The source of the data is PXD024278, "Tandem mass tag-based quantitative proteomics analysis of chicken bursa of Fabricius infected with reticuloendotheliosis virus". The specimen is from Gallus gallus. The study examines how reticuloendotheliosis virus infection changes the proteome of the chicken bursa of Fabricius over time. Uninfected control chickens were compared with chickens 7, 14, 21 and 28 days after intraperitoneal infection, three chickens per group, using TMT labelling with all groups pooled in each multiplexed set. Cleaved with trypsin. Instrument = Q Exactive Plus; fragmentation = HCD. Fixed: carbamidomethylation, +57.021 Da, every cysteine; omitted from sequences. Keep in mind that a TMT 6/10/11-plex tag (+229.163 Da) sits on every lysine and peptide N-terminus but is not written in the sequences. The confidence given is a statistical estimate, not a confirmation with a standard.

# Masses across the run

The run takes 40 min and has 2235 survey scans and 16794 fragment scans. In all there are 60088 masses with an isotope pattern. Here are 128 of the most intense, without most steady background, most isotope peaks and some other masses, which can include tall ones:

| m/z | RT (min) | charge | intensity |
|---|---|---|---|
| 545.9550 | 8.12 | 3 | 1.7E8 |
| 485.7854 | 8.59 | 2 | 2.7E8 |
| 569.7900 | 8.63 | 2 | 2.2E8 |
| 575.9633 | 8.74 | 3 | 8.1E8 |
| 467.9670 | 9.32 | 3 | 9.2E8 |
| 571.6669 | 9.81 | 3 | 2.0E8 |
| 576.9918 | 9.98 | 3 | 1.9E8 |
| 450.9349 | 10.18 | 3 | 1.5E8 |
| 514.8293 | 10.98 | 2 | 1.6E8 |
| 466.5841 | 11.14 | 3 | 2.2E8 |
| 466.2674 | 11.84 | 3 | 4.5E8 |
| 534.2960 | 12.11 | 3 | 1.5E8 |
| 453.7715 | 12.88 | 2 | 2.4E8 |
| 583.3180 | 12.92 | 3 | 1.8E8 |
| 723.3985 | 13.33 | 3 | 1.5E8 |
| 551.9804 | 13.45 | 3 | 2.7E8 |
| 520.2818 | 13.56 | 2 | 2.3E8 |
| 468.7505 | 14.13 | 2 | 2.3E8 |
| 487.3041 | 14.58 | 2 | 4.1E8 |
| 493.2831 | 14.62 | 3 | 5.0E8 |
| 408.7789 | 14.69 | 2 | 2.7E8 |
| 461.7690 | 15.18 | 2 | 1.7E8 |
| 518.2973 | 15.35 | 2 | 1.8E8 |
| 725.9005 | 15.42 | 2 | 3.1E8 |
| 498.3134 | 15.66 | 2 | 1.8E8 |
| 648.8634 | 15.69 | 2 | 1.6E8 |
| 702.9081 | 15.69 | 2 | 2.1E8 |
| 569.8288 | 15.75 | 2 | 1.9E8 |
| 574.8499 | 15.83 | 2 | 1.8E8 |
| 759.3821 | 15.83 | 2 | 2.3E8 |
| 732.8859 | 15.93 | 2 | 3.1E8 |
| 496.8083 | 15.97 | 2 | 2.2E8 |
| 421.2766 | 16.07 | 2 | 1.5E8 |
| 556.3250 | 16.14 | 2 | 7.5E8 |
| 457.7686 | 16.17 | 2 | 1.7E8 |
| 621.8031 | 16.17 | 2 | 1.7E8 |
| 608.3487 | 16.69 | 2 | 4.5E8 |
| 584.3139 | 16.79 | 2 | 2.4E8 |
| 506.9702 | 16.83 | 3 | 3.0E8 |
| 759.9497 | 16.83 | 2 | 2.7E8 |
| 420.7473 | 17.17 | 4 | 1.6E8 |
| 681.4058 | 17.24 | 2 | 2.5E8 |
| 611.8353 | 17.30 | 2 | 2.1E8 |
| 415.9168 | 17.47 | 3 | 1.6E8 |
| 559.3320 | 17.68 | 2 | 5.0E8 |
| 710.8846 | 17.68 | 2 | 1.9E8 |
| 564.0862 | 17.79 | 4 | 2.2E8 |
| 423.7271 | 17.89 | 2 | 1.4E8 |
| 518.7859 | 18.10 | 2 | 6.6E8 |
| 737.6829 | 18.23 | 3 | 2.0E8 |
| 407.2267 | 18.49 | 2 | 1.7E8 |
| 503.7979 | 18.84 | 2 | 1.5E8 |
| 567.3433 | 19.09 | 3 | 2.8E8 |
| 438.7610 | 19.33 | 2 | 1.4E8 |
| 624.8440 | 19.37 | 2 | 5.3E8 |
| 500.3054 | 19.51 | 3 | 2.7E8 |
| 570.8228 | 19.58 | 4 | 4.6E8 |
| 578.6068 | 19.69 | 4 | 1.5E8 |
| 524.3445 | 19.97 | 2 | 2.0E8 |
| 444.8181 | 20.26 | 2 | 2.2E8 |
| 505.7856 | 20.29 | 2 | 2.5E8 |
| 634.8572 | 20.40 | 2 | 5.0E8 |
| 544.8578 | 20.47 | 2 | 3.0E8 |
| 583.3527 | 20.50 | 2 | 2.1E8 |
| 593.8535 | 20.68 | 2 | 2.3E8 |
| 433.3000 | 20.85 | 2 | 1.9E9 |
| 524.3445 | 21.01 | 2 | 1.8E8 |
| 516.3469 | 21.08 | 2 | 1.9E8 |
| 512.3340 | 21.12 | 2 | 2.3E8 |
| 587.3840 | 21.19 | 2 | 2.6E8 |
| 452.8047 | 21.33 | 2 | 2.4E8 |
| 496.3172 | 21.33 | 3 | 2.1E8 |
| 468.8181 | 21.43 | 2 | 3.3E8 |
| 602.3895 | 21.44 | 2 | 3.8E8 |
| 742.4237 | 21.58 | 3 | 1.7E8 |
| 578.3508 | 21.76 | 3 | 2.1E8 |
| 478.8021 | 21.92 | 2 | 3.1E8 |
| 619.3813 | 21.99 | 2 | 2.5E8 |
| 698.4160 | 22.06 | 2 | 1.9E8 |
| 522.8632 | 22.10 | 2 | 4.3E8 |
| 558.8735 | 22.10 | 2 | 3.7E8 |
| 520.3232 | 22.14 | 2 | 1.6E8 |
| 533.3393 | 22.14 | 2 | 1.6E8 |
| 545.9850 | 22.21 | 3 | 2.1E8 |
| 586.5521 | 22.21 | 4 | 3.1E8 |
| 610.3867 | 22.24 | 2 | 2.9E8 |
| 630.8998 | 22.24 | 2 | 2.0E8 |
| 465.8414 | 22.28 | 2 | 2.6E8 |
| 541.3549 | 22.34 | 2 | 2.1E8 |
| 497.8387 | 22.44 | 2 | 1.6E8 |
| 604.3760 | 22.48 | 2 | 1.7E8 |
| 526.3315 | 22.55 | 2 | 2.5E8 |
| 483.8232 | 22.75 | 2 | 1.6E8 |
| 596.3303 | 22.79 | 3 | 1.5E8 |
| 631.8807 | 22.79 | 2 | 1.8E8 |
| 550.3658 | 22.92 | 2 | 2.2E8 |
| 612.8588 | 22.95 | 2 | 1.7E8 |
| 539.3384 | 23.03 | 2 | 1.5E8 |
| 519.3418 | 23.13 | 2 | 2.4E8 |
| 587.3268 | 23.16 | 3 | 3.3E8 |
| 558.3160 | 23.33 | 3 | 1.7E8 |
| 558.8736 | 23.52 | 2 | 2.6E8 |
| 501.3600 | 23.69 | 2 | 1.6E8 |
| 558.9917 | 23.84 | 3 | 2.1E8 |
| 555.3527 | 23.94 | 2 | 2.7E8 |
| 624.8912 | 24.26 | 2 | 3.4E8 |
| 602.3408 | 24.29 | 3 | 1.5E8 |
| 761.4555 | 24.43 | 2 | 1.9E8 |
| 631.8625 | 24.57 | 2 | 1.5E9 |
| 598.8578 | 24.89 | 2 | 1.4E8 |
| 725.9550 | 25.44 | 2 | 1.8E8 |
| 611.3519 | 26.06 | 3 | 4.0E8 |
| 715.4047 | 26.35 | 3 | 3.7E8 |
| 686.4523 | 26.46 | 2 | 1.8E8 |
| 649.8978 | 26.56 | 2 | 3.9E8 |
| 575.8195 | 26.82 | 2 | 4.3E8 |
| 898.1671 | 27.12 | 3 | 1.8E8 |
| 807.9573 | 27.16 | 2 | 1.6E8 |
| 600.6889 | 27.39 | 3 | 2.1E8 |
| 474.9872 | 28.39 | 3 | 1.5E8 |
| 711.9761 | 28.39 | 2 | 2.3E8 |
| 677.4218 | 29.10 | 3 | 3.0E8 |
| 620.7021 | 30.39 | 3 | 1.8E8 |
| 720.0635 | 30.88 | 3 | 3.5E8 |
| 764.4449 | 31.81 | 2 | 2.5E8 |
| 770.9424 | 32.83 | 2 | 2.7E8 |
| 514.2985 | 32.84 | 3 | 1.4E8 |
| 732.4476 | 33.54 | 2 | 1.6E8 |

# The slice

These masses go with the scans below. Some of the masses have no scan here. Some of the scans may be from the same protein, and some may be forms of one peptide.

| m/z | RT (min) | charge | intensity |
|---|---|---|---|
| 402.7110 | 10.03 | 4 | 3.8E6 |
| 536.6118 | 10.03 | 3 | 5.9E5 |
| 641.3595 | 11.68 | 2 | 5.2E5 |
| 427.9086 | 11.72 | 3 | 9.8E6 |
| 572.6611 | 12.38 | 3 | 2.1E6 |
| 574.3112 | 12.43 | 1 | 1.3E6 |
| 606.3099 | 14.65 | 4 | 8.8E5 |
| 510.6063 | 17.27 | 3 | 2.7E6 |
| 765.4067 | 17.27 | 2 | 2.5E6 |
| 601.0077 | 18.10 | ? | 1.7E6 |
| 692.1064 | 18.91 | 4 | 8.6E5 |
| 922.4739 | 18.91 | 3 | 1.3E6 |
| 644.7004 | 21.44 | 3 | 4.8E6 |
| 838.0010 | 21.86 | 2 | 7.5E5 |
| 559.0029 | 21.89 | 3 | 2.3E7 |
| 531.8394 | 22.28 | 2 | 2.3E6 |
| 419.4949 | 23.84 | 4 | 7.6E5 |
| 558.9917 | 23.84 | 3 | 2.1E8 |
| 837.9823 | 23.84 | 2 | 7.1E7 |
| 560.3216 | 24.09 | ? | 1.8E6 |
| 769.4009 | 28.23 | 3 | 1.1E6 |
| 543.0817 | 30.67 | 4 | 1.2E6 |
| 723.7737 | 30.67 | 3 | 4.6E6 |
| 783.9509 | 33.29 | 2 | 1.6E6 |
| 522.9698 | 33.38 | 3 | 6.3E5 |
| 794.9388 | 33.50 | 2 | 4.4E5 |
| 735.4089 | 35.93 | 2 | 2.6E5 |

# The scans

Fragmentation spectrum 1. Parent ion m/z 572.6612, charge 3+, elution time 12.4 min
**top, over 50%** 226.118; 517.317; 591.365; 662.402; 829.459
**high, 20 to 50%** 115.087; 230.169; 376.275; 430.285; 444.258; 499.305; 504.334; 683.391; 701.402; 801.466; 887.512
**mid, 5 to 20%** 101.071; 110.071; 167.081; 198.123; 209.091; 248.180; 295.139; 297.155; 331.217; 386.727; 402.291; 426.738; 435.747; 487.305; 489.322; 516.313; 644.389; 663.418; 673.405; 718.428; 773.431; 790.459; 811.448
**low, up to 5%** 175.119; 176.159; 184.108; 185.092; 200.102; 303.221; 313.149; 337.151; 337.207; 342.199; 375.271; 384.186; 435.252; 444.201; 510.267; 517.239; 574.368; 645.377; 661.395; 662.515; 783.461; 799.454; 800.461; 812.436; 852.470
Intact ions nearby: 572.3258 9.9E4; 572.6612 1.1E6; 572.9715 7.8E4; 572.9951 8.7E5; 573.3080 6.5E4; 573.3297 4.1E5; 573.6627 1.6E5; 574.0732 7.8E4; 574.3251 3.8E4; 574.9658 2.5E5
Candidate: TVSPSQPQASQK
Probability correct: 99%
Source protein: RNA-binding protein 33 (RBM33, A0A8V1A2D8)
Matched peaks: 101.07 is imm(Q) | 167.08 is int. SP-H2O | 185.09 is int. SP | 198.12 is int. QP-CO | 200.10 is int. QA | 226.12 is int. QP | 230.17 is cleaved tag | 295.14 is int. PSQ-H2O | 297.16 is int. PQA | 303.22 is a1 | 313.15 is int. PSQ | 331.22 is b1 | 376.28 is y1 | 384.19 is int. PQAS | 386.73 is y5-H2O++ | 402.29 is a2 | 430.29 is b2 | 435.25 is y6-H2O++ | 435.75 is y6-NH3++ | 444.26 is y6++ | 487.31 is y2-NH3 | 489.32 is a3 | 499.31 is b3-H2O | 504.33 is y2 | 517.32 is b3 | 591.37 is y3 | 644.39 is y4-H2O | 645.38 is y4-NH3 | 662.40 is y4 | 673.41 is a5 | 683.39 is b5-H2O | 701.40 is b5 | 773.43 is y5-NH3 | 790.46 is y5 | 801.47 is a6 | 811.45 is b6-H2O | 812.44 is b6-NH3 | 829.46 is b6 | 887.51 is y6

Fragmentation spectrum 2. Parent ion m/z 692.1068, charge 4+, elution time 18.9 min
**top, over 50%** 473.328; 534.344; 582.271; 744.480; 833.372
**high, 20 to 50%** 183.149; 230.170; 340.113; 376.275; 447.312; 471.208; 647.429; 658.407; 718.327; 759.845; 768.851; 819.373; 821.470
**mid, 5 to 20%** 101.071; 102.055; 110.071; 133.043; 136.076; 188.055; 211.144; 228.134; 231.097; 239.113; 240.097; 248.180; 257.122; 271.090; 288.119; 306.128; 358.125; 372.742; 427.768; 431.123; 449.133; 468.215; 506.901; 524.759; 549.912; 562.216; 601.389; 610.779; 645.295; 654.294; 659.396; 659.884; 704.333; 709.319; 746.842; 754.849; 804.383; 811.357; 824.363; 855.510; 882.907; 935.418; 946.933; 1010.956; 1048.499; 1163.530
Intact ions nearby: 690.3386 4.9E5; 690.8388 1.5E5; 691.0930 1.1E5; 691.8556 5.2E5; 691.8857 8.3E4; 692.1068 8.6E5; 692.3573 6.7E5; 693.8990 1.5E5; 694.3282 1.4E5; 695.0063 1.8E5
Candidate: RCEEMLN[Deamidated]GSQTEVQQPLSAK with an M+1 precursor
Probability correct: 90%
Source protein: SGT1 homolog, MIS12 kinetochore complex assembly cochaperone (SUGT1, A0A8V0X843)
Matched peaks: 101.07 is imm(Q) | 102.06 is imm(E) | 133.04 is imm(C(cam)) | 183.15 is int. PL-CO | 211.14 is int. PL | 228.13 is int. VQ | 230.17 is cleaved tag | 231.10 is int. TE | 257.12 is int. QQ | 372.74 is y5++ | 376.28 is y1 | 427.77 is y6-H2O++ | 447.31 is y2 | 468.22 is b5++ | 524.76 is b6++ | 534.34 is y3 | 582.27 is b7++ | 610.78 is b8++ | 645.30 is b9-H2O++ | 647.43 is y4 | 654.29 is b9++ | 709.32 is b10-H2O++ | 718.33 is b10++ | 744.48 is y5 | 759.85 is b11-H2O++ | 768.85 is b11++ | 804.38 is b4 | 824.36 is b12-H2O++ | 833.37 is b12++ | 855.51 is y6-NH3 | 882.91 is b13++ | 935.42 is b5 | 946.93 is b14++ | 1010.96 is b15++ | 1048.50 is b6 | 1163.53 is b7

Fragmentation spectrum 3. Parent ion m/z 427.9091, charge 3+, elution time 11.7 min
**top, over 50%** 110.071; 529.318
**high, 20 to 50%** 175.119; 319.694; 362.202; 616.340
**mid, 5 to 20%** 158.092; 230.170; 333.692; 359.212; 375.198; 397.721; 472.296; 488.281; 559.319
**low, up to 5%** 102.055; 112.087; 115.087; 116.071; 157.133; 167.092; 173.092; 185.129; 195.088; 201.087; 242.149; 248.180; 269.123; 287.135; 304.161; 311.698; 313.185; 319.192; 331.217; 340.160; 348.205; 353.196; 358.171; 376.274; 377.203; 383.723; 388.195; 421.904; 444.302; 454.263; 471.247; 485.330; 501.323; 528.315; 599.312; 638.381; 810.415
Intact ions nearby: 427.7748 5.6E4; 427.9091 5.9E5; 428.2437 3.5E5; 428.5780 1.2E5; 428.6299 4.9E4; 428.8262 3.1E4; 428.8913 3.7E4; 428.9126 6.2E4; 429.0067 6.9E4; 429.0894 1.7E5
Candidate: ELGHGALAER
Probability correct: 99%
Source protein: Polyribonucleotide nucleotidyltransferase 1, mitochondrial (PNPT1, A0A1D5NZ09)
Matched peaks: 102.06 is imm(E) | 110.07 is imm(H) | 112.09 is imm(R-NH3) | 157.13 is int. AL-CO | 158.09 is y1-NH3 | 167.09 is int. GH-CO | 173.09 is int. AE-CO | 175.12 is y1 | 185.13 is int. AL | 195.09 is int. GH | 201.09 is int. AE | 230.17 is cleaved tag | 242.15 is int. GAL | 287.14 is y2-NH3 | 304.16 is y2 | 313.19 is int. GALA | 331.22 is a1 | 333.69 is b4++ | 353.20 is b5-H2O++ | 358.17 is y3-NH3 | 359.21 is b1 | 362.20 is b5++ | 375.20 is y3 | 377.20 is y7++ | 397.72 is b6++ | 421.90 is precursor-H2O+++ | 444.30 is a2 | 454.26 is b7++ | 472.30 is b2 | 488.28 is y4 | 501.32 is a3 | 529.32 is b3 | 559.32 is y5 | 599.31 is y6-NH3 | 616.34 is y6 | 810.42 is y8

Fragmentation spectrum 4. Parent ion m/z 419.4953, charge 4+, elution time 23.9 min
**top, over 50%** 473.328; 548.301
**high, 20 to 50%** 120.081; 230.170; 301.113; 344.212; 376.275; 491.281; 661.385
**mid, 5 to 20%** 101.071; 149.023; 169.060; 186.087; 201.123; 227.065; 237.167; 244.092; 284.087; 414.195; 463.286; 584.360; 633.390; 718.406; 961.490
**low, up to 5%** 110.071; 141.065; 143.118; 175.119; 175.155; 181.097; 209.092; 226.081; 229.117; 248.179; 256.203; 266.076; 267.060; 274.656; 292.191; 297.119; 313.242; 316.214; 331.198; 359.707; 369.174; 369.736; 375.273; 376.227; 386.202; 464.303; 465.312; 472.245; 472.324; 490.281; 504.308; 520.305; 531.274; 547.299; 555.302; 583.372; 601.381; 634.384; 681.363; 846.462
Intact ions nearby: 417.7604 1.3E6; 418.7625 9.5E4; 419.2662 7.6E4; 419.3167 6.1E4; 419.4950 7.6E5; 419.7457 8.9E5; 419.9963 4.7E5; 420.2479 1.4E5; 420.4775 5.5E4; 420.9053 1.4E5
Candidate: NFGIGQDIQPK
Probability correct: 99%
Source protein: Large ribosomal subunit protein eL8 (RPL7A, P32429)
Matched peaks: 101.07 is imm(Q) | 120.08 is imm(F) | 186.09 is int. GQ | 201.12 is int. DI-CO | 229.12 is int. DI | 230.17 is cleaved tag | 237.17 is y2++ | 244.09 is int. QD | 301.11 is int. GQD | 316.21 is a1 | 344.21 is b1 | 376.28 is y1 | 414.20 is int. IGQD | 463.29 is a2 | 473.33 is y2 | 491.28 is b2 | 520.31 is a3 | 531.27 is b3-NH3 | 548.30 is b3 | 583.37 is y3-H2O | 584.36 is y3-NH3 | 601.38 is y3 | 633.39 is a4 | 661.39 is b4 | 718.41 is b5 | 846.46 is b6 | 961.49 is b7

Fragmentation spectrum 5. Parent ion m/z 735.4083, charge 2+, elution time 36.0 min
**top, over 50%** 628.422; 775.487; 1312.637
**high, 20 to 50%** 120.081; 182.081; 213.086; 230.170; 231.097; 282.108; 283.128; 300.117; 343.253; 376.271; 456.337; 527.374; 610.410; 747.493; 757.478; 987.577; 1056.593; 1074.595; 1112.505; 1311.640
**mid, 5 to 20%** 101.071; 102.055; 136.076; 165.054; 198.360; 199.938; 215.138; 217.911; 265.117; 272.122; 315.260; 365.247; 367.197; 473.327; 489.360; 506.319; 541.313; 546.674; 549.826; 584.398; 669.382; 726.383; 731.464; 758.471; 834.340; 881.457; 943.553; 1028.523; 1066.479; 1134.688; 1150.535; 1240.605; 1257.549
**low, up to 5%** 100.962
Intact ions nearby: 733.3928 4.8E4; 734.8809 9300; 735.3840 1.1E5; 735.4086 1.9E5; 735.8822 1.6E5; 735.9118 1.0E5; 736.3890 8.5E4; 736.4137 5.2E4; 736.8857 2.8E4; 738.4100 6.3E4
Candidate: LIATFPDSLTY
Probability correct: 99%
Source protein: Integrin alpha-6 (ITGA6, P26007)
Matched peaks: 120.08 is imm(F) | 136.08 is imm(Y) | 182.08 is y1 | 213.09 is int. PD | 215.14 is int. LT | 230.17 is cleaved tag | 265.12 is y2-H2O | 282.11 is int. PDS-H2O | 283.13 is y2 | 300.12 is int. PDS | 315.26 is a1 | 343.25 is b1 | 456.34 is b2 | 527.37 is b3 | 610.41 is b4-H2O | 628.42 is b4 | 747.49 is a5 | 757.48 is b5-H2O | 775.49 is b5 | 987.58 is b7 | 1056.59 is b8-H2O | 1074.60 is b8

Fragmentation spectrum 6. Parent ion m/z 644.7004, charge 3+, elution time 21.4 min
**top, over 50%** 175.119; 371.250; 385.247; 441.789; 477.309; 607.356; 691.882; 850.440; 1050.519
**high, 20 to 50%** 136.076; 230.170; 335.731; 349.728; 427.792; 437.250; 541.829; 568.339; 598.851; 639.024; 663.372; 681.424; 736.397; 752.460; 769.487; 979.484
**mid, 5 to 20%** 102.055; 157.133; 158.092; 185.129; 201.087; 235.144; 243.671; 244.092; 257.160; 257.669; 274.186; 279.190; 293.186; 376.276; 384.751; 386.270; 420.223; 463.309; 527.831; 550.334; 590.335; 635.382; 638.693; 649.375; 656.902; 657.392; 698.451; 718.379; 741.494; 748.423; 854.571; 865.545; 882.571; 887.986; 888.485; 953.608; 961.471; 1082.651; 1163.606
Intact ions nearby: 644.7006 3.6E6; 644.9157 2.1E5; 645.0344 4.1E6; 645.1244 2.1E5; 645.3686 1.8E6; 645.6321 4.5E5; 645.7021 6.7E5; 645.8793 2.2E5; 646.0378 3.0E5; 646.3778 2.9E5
Candidate: RQALALAENEGIYVR
Probability correct: 99%
Source protein: Major vault protein (MVP, Q5ZMI4)
Matched peaks: 102.06 is imm(E) | 136.08 is imm(Y) | 157.13 is int. AL-CO | 158.09 is y1-NH3 | 175.12 is y1 | 185.13 is int. AL | 201.09 is int. AE | 230.17 is cleaved tag | 244.09 is int. EN | 257.16 is y2-NH3 | 257.67 is b2++ | 274.19 is y2 | 293.19 is b3++ | 349.73 is b4++ | 385.25 is b5++ | 386.27 is b1 | 420.22 is y3-NH3 | 437.25 is y3 | 441.79 is b6++ | 477.31 is b7++ | 541.83 is b8++ | 550.33 is y4 | 568.34 is b3-NH3 | 590.34 is y5-NH3 | 598.85 is b9++ | 607.36 is y5 | 638.69 is precursor-H2O+++ | 639.02 is precursor-NH3+++ | 663.37 is b10++ | 681.42 is b4-NH3 | 691.88 is b11++ | 698.45 is b4 | 736.40 is y6 | 741.49 is a5 | 748.42 is b12++ | 752.46 is b5-NH3 | 769.49 is b5 | 850.44 is y7 | 854.57 is a6 | 865.55 is b6-NH3 | 882.57 is b6 | 953.61 is b7 | 961.47 is y8-H2O | 979.48 is y8 | 1050.52 is y9 | 1082.65 is b8 | 1163.61 is y10

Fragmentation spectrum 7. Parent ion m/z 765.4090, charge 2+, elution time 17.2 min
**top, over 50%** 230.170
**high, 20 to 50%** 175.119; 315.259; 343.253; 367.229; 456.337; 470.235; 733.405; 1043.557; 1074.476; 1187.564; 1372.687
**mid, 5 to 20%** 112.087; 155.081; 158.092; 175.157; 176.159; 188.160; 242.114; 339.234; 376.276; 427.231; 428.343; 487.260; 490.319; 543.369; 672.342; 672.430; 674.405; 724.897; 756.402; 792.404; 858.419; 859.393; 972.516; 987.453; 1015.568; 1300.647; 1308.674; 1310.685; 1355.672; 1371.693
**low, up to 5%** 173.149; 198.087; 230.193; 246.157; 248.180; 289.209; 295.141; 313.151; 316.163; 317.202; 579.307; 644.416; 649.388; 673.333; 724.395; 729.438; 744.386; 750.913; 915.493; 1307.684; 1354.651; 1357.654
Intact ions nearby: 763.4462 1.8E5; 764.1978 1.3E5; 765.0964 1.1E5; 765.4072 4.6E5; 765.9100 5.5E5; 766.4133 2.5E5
Candidate: LLSEGEGGAPGSAR
Probability correct: 99%
Source protein: F-box protein 28 (FBXO28, A0A8V0Z3H2)
Matched peaks: 112.09 is imm(R-NH3) | 155.08 is int. PG | 158.09 is y1-NH3 | 175.12 is y1 | 230.17 is cleaved tag | 242.11 is int. PGS | 246.16 is y2 | 313.15 is int. APGS | 315.26 is a1 | 316.16 is y3-NH3 | 343.25 is b1 | 428.34 is a2 | 456.34 is b2 | 470.24 is y5-NH3 | 487.26 is y5 | 543.37 is b3 | 672.34 is y8 | 729.44 is b5 | 756.40 is precursor-H2O++ | 915.49 is b7 | 972.52 is b8 | 987.45 is y11 | 1043.56 is b9 | 1074.48 is y12 | 1187.56 is y13

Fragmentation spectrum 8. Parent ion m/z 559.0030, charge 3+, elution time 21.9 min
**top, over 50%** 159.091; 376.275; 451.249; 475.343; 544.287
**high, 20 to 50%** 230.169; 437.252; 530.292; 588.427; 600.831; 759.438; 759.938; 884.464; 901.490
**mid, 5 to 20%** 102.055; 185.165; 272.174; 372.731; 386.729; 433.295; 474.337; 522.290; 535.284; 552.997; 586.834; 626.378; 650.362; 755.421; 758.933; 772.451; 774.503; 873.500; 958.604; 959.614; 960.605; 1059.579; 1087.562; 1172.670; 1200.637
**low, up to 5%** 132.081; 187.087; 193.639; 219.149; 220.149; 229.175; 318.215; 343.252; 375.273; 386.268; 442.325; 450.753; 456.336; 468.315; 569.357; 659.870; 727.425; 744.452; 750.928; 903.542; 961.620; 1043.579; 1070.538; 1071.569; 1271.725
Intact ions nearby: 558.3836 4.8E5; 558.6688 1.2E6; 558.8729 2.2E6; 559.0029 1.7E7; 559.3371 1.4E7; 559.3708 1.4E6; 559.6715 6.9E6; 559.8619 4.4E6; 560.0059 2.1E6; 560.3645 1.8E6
Candidate: RVTGEEWLVK
Probability correct: 99%
Source protein: Major vault protein (MVP, Q5ZMI4)
Matched peaks: 102.06 is imm(E) | 159.09 is imm(W) | 193.64 is b1++ | 230.17 is cleaved tag | 376.28 is y1 | 386.27 is b1 | 386.73 is b5++ | 451.25 is b6++ | 468.32 is b2-NH3 | 475.34 is y2 | 535.28 is b7-H2O++ | 544.29 is b7++ | 553.00 is precursor-H2O+++ | 569.36 is b3-NH3 | 586.83 is y8-H2O++ | 588.43 is y3 | 600.83 is b8++ | 626.38 is b4-NH3 | 650.36 is b9++ | 744.45 is a5 | 755.42 is b5-NH3 | 772.45 is b5 | 774.50 is y4 | 873.50 is a6 | 884.46 is b6-NH3 | 901.49 is b6 | 903.54 is y5 | 1059.58 is a7 | 1070.54 is b7-NH3 | 1087.56 is b7 | 1200.64 is b8 | 1271.73 is y9-H2O

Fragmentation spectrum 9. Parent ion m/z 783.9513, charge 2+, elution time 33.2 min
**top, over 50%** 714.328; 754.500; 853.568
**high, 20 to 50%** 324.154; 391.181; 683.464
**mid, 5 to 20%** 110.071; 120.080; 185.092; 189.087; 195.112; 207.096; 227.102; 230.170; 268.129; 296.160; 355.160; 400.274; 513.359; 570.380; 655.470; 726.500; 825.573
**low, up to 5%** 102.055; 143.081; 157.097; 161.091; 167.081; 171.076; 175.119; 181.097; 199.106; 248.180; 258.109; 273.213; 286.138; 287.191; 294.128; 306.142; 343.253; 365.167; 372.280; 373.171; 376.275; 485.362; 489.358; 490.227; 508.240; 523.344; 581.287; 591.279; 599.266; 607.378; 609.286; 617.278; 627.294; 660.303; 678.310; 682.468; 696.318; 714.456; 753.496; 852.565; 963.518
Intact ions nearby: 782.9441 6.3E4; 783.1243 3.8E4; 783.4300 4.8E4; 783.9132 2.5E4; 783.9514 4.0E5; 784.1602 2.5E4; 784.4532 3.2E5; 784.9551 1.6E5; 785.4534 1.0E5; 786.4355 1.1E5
Candidate: GLLGLAVPPEPSTS
Probability correct: 99%
Source protein: Major vault protein (MVP, Q5ZMI4)
Matched peaks: 102.06 is imm(E) | 157.10 is int. PS-CO | 167.08 is int. PS-H2O | 185.09 is int. PS | 189.09 is y2-H2O | 195.11 is int. PP | 199.11 is int. PE-CO | 207.10 is y2 | 227.10 is int. PE | 230.17 is cleaved tag | 268.13 is int. PST-H2O | 286.14 is int. PST | 287.19 is b1 | 294.13 is y3 | 306.14 is int. PPE-H2O | 324.15 is int. PPE | 372.28 is a2 | 373.17 is y4-H2O | 391.18 is y4 | 400.27 is b2 | 485.36 is a3 | 508.24 is int. PPEPS | 513.36 is b3 | 570.38 is b4 | 599.27 is y6-H2O | 609.29 is int. PPEPST | 617.28 is y6 | 655.47 is a5 | 683.46 is b5 | 696.32 is y7-H2O | 714.33 is y7 | 726.50 is a6 | 754.50 is b6 | 825.57 is a7 | 853.57 is b7

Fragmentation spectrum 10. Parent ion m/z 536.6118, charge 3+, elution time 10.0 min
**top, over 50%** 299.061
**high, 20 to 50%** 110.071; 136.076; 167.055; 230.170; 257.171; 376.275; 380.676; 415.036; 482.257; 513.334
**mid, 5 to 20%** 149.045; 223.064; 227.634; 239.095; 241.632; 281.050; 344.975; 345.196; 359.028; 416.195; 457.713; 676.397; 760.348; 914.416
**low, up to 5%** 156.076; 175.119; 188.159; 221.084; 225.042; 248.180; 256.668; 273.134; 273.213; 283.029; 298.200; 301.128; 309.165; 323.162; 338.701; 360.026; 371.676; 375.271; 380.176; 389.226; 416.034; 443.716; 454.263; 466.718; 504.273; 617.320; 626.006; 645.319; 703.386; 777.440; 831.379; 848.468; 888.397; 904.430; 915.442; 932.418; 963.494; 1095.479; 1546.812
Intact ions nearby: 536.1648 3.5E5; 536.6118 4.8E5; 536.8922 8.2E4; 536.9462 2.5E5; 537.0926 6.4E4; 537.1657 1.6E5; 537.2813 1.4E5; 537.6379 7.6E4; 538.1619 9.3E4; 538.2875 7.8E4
Candidate: DHYDATYHK
Probability correct: 99%
Source protein: Integrin alpha-6 (ITGA6, P26007)
Matched peaks: 110.07 is imm(H) | 136.08 is imm(Y) | 230.17 is cleaved tag | 241.63 is b2++ | 257.17 is y2++ | 273.13 is int. HY-CO | 301.13 is int. HY | 323.16 is b3++ | 338.70 is y3++ | 345.20 is b1 | 376.28 is y1 | 380.68 is b4++ | 389.23 is y4++ | 416.20 is b5++ | 454.26 is a2 | 457.71 is b6-H2O++ | 466.72 is b6++ | 482.26 is b2 | 513.33 is y2 | 617.32 is a3 | 645.32 is b3 | 676.40 is y3 | 760.35 is b4 | 777.44 is y4 | 831.38 is b5 | 914.42 is b6-H2O

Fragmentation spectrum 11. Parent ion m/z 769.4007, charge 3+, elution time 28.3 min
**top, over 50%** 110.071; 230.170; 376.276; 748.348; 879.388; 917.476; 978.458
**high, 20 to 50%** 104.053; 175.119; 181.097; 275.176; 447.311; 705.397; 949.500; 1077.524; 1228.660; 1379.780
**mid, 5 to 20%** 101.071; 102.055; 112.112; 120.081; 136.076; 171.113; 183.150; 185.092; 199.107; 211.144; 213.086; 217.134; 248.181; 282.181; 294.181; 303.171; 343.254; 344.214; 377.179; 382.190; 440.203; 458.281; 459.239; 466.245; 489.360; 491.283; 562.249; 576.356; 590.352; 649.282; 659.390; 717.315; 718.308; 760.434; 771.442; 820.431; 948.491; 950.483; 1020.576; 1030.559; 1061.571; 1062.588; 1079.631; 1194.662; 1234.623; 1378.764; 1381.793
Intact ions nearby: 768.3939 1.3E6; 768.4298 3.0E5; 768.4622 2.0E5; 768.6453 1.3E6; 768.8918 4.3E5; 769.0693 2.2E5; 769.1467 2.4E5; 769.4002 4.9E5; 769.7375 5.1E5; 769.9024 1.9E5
Candidate: CGDSVMVVPTLPDEEAK with an M+1 precursor
Probability correct: 99%
Source protein: Peroxiredoxin-6 (PRDX6, Q5ZJF4)
Matched peaks: 102.06 is imm(E) | 104.05 is imm(M) | 171.11 is int. PT-CO | 181.10 is int. PT-H2O | 183.15 is int. LP-CO | 185.09 is int. PD-CO | 199.11 is int. PT | 211.14 is int. LP | 213.09 is int. PD | 230.17 is cleaved tag | 376.28 is y1 | 447.31 is y2 | 459.24 is y6++ | 562.25 is b3 | 576.36 is y3 | 649.28 is b4 | 705.40 is y4 | 748.35 is b5 | 820.43 is y5 | 879.39 is b6 | 917.48 is y6 | 949.50 is y16-H2O++ | 978.46 is b7 | 1030.56 is y7 | 1077.52 is b8 | 1228.66 is y9

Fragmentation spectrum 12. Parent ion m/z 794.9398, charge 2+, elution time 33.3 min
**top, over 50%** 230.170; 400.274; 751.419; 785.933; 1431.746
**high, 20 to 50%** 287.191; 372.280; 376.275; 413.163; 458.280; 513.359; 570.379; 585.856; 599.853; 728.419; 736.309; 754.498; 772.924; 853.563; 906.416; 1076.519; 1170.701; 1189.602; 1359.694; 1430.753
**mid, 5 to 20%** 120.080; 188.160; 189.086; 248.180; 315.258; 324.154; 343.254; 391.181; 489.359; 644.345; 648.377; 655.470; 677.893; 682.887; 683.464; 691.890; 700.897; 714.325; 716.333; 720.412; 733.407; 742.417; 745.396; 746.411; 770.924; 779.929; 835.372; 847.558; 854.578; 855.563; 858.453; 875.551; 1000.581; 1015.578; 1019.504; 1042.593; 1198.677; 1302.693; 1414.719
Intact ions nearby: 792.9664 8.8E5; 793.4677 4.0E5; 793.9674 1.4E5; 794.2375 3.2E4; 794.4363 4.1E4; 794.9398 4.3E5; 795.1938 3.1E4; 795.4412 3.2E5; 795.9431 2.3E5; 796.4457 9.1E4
Relative to scan 9, the neutral mass is about 21.98 Da heavier. Recurring here: scan 9's b1, b2, b3, b4, b5, b6, b7 and y4. Shifted by that mass: scan 9's y7 to 736.31.
Candidate: GLLGLAVPPEPSTS plus a sodium ion in place of a proton (+21.982 Da), site not determined
Probability correct: 90%
Source protein: Major vault protein (MVP, Q5ZMI4)
Matched peaks: 189.09 is y2-H2O | 230.17 is cleaved tag | 287.19 is b1 | 372.28 is a2 | 391.18 is y4 | 400.27 is b2 | 513.36 is b3 | 570.38 is b4 | 655.47 is a5 | 683.46 is b5 | 736.31 is y7 | 754.50 is b6 | 785.93 is precursor-H2O++ | 835.37 is y8 | 853.56 is b7 | 906.42 is y9 | 1019.50 is y10 | 1076.52 is y11 | 1189.60 is y12 | 1302.69 is y13

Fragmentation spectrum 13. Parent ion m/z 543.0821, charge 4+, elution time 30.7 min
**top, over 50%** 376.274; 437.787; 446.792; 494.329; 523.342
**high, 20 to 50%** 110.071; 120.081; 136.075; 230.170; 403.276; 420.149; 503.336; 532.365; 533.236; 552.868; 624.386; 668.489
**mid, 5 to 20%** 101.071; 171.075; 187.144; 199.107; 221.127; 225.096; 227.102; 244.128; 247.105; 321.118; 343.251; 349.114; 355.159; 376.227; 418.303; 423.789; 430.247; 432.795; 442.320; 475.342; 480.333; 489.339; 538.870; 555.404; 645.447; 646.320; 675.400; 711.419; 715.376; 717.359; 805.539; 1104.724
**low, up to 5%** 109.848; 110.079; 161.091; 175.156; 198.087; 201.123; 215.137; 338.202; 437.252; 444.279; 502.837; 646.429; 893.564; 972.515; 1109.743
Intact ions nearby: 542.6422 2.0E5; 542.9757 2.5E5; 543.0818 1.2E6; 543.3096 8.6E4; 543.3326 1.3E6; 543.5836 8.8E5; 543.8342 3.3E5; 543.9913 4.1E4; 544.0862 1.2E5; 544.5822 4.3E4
Candidate: LVLLHSIVPEQSTFK
Probability correct: 99%
Source protein: SGT1 homolog, MIS12 kinetochore complex assembly cochaperone (SUGT1, A0A8V0X843)
Matched peaks: 101.07 is imm(Q) | 110.07 is imm(H) | 120.08 is imm(F) | 199.11 is int. PE-CO | 201.12 is int. SI | 225.10 is int. HS | 227.10 is int. PE | 230.17 is cleaved tag | 343.25 is b1 | 355.16 is int. PEQ | 376.27 is y1 | 403.28 is b5++ | 437.25 is int. HSIV | 437.79 is b6-H2O++ | 442.32 is b2 | 446.79 is b6++ | 494.33 is b7-H2O++ | 503.34 is b7++ | 523.34 is y2 | 552.87 is b8++ | 555.40 is b3 | 624.39 is y3 | 668.49 is b4 | 711.42 is y4 | 805.54 is b5 | 1104.72 is b8

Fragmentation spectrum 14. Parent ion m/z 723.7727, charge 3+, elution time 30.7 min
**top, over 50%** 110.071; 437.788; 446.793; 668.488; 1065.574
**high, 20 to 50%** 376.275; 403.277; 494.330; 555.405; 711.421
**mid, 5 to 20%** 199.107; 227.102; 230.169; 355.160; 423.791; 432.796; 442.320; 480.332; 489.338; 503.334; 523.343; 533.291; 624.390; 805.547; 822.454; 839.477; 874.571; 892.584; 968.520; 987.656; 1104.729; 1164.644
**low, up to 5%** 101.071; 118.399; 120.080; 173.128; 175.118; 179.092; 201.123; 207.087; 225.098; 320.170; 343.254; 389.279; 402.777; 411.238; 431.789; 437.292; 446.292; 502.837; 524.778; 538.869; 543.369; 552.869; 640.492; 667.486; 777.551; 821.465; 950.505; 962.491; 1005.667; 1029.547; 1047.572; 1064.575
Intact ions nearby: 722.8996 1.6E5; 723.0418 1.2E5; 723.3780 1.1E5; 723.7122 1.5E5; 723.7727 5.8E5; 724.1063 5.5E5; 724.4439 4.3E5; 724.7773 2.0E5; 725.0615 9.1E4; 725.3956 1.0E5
The same neutral mass as scan 13, at another charge and at about the same time. Recurring here: scan 13's b6++, b7++, b8, b8++, y1, y2, y3 and y4.
Candidate: LVLLHSIVPEQSTFK
Probability correct: 99%
Source protein: SGT1 homolog, MIS12 kinetochore complex assembly cochaperone (SUGT1, A0A8V0X843)
Matched peaks: 101.07 is imm(Q) | 110.07 is imm(H) | 120.08 is imm(F) | 173.13 is int. SI-CO | 199.11 is int. PE-CO | 201.12 is int. SI | 207.09 is int. HS-H2O | 225.10 is int. HS | 227.10 is int. PE | 230.17 is cleaved tag | 343.25 is b1 | 355.16 is int. PEQ | 376.28 is y1 | 403.28 is b5++ | 411.24 is y5-H2O++ | 437.79 is b6-H2O++ | 442.32 is b2 | 446.79 is b6++ | 494.33 is b7-H2O++ | 503.33 is b7++ | 523.34 is y2 | 524.78 is y7-NH3++ | 533.29 is y7++ | 552.87 is b8++ | 555.41 is b3 | 624.39 is y3 | 640.49 is a4 | 668.49 is b4 | 711.42 is y4 | 777.55 is a5 | 805.55 is b5 | 821.47 is y5-H2O | 822.45 is y5-NH3 | 839.48 is y5 | 874.57 is b6-H2O | 892.58 is b6 | 950.51 is y6-H2O | 968.52 is y6 | 987.66 is b7-H2O | 1005.67 is b7 | 1047.57 is y7-H2O | 1065.57 is y7 | 1104.73 is b8 | 1164.64 is y8

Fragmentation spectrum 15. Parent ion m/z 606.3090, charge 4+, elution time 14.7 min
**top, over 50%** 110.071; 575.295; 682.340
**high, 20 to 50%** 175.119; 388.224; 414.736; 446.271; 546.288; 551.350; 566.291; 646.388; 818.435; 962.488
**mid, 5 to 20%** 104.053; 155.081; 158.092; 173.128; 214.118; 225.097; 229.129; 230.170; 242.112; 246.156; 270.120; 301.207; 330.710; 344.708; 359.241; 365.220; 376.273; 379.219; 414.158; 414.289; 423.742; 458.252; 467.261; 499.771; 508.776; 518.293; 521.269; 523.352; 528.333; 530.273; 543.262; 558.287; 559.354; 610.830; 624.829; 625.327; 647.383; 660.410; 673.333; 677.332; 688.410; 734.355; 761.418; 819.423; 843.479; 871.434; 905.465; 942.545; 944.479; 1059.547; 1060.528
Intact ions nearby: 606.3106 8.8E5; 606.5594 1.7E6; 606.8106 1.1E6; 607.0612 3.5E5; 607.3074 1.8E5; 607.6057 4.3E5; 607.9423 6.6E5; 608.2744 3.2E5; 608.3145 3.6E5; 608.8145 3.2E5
Candidate: ALHHSASTDVDPGSGDSISLAR
Probability correct: 99%
Source protein: Calmodulin regulated spectrin associated protein 1 (CAMSAP1, A0A8V1AEP4)
Matched peaks: 110.07 is imm(H) | 155.08 is int. PG | 158.09 is y1-NH3 | 175.12 is y1 | 225.10 is int. HS | 229.13 is y2-NH3 | 230.17 is cleaved tag | 242.11 is int. PGS | 246.16 is y2 | 301.21 is b1 | 344.71 is b4++ | 359.24 is y3 | 379.22 is b5-H2O++ | 388.22 is b5++ | 414.16 is int. PGSGD | 414.29 is b2 | 414.74 is b6-H2O++ | 423.74 is b6++ | 446.27 is y4 | 458.25 is b7-H2O++ | 467.26 is b7++ | 508.78 is b8-H2O++ | 521.27 is y11-H2O++ | 523.35 is a3 | 530.27 is y11++ | 551.35 is b3 | 559.35 is y5 | 566.29 is b9-H2O++ | 575.30 is b9++ | 624.83 is b10++ | 625.33 is b10++ isotope | 646.39 is y6 | 660.41 is a4 | 673.33 is b11-H2O++ | 682.34 is b11++ | 688.41 is b4 | 761.42 is y7 | 818.44 is y8 | 905.47 is y9 | 944.48 is y10-H2O | 962.49 is y10 | 1059.55 is y11

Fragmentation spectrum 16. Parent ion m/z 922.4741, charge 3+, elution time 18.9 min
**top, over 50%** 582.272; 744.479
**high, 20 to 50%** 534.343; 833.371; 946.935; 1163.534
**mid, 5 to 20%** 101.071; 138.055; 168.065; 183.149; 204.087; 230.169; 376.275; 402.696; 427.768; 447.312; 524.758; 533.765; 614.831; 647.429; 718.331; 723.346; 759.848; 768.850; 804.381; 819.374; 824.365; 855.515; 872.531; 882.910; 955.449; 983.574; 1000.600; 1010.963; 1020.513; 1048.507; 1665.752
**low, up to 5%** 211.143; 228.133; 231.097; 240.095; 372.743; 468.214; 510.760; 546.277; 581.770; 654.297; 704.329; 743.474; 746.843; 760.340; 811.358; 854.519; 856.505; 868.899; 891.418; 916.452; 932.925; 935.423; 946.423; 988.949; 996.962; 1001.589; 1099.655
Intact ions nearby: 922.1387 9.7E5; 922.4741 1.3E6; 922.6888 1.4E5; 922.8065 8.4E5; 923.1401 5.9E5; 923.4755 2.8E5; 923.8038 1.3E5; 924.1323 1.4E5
Candidate: RCEEMLN[Deamidated]GSQTEVQQPLSAK with an M+1 precursor
Probability correct: 90%
Source protein: SGT1 homolog, MIS12 kinetochore complex assembly cochaperone (SUGT1, A0A8V0X843)
Matched peaks: 101.07 is imm(Q) | 183.15 is int. PL-CO | 211.14 is int. PL | 228.13 is int. VQ | 230.17 is cleaved tag | 231.10 is int. TE | 372.74 is y5++ | 376.28 is y1 | 402.70 is b4++ | 427.77 is y6-H2O++ | 447.31 is y2 | 468.21 is b5++ | 524.76 is b6++ | 534.34 is y3 | 582.27 is b7++ | 647.43 is y4 | 654.30 is b9++ | 718.33 is b10++ | 744.48 is y5 | 759.85 is b11-H2O++ | 760.34 is b11-NH3++ | 768.85 is b11++ | 804.38 is b4 | 824.37 is b12-H2O++ | 833.37 is b12++ | 854.52 is y6-H2O | 855.52 is y6-NH3 | 872.53 is y6 | 882.91 is b13++ | 916.45 is precursor-NH3+++ | 935.42 is b5 | 946.94 is b14++ | 983.57 is y7-NH3 | 1000.60 is y7 | 1010.96 is b15++ | 1020.51 is a6 | 1048.51 is b6 | 1099.66 is y8 | 1163.53 is b7 | 1665.75 is b12

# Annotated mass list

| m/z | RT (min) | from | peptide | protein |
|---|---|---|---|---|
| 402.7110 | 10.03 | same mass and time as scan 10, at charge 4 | DHYDATYHK | ITGA6 |
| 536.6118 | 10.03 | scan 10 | DHYDATYHK | ITGA6 |
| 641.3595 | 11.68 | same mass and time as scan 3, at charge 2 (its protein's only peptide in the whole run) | ELGHGALAER | PNPT1 (rests on one peptide) |
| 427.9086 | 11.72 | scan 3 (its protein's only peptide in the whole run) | ELGHGALAER | PNPT1 (rests on one peptide) |
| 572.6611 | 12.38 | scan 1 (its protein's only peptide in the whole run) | TVSPSQPQASQK | RBM33 (rests on one peptide) |
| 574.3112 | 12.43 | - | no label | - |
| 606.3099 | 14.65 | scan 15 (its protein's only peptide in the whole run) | ALHHSASTDVDPGSGDSISLAR | CAMSAP1 (rests on one peptide) |
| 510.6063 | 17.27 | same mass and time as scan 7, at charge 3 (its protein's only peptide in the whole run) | LLSEGEGGAPGSAR | FBXO28 (rests on one peptide) |
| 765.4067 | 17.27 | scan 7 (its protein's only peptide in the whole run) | LLSEGEGGAPGSAR | FBXO28 (rests on one peptide) |
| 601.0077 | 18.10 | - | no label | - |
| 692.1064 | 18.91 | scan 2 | RCEEMLN[Deamidated]GSQTEVQQPLSAK with an M+1 precursor | SUGT1 |
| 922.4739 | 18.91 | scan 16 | RCEEMLN[Deamidated]GSQTEVQQPLSAK with an M+1 precursor | SUGT1 |
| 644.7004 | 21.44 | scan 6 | RQALALAENEGIYVR | MVP |
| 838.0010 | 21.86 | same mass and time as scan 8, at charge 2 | RVTGEEWLVK | MVP |
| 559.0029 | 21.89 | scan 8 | RVTGEEWLVK | MVP |
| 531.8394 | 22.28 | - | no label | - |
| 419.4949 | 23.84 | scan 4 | NFGIGQDIQPK | RPL7A |
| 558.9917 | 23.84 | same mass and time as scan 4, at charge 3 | NFGIGQDIQPK | RPL7A |
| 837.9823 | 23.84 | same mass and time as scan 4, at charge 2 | NFGIGQDIQPK | RPL7A |
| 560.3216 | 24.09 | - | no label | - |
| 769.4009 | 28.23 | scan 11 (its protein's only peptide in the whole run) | CGDSVMVVPTLPDEEAK with an M+1 precursor | PRDX6 (rests on one peptide) |
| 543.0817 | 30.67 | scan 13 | LVLLHSIVPEQSTFK | SUGT1 |
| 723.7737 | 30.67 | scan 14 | LVLLHSIVPEQSTFK | SUGT1 |
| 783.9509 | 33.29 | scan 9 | GLLGLAVPPEPSTS | MVP |
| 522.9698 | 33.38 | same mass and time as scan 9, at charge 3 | GLLGLAVPPEPSTS | MVP |
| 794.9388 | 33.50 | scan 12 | GLLGLAVPPEPSTS + a sodium ion in place of a proton (+21.982 Da) (site open) | MVP |
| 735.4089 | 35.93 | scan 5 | LIATFPDSLTY | ITGA6 |

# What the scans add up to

- Scans 2, 13, 14 and 16: 2 peptides of SGT1 homolog, MIS12 kinetochore complex assembly cochaperone (SUGT1, A0A8V0X843). These scans cover residues 114-133 and 184-198 of its 332 residues.
- Scans 5 and 10: 2 peptides of Integrin alpha-6 (ITGA6, P26007). These scans cover residues 699-709 and 1047-1055 of its 1072 residues.
- Scans 6, 8, 9 and 12: 3 peptides of Major vault protein (MVP, Q5ZMI4). These scans cover residues 188-197, 376-390 and 836-849 of its 849 residues.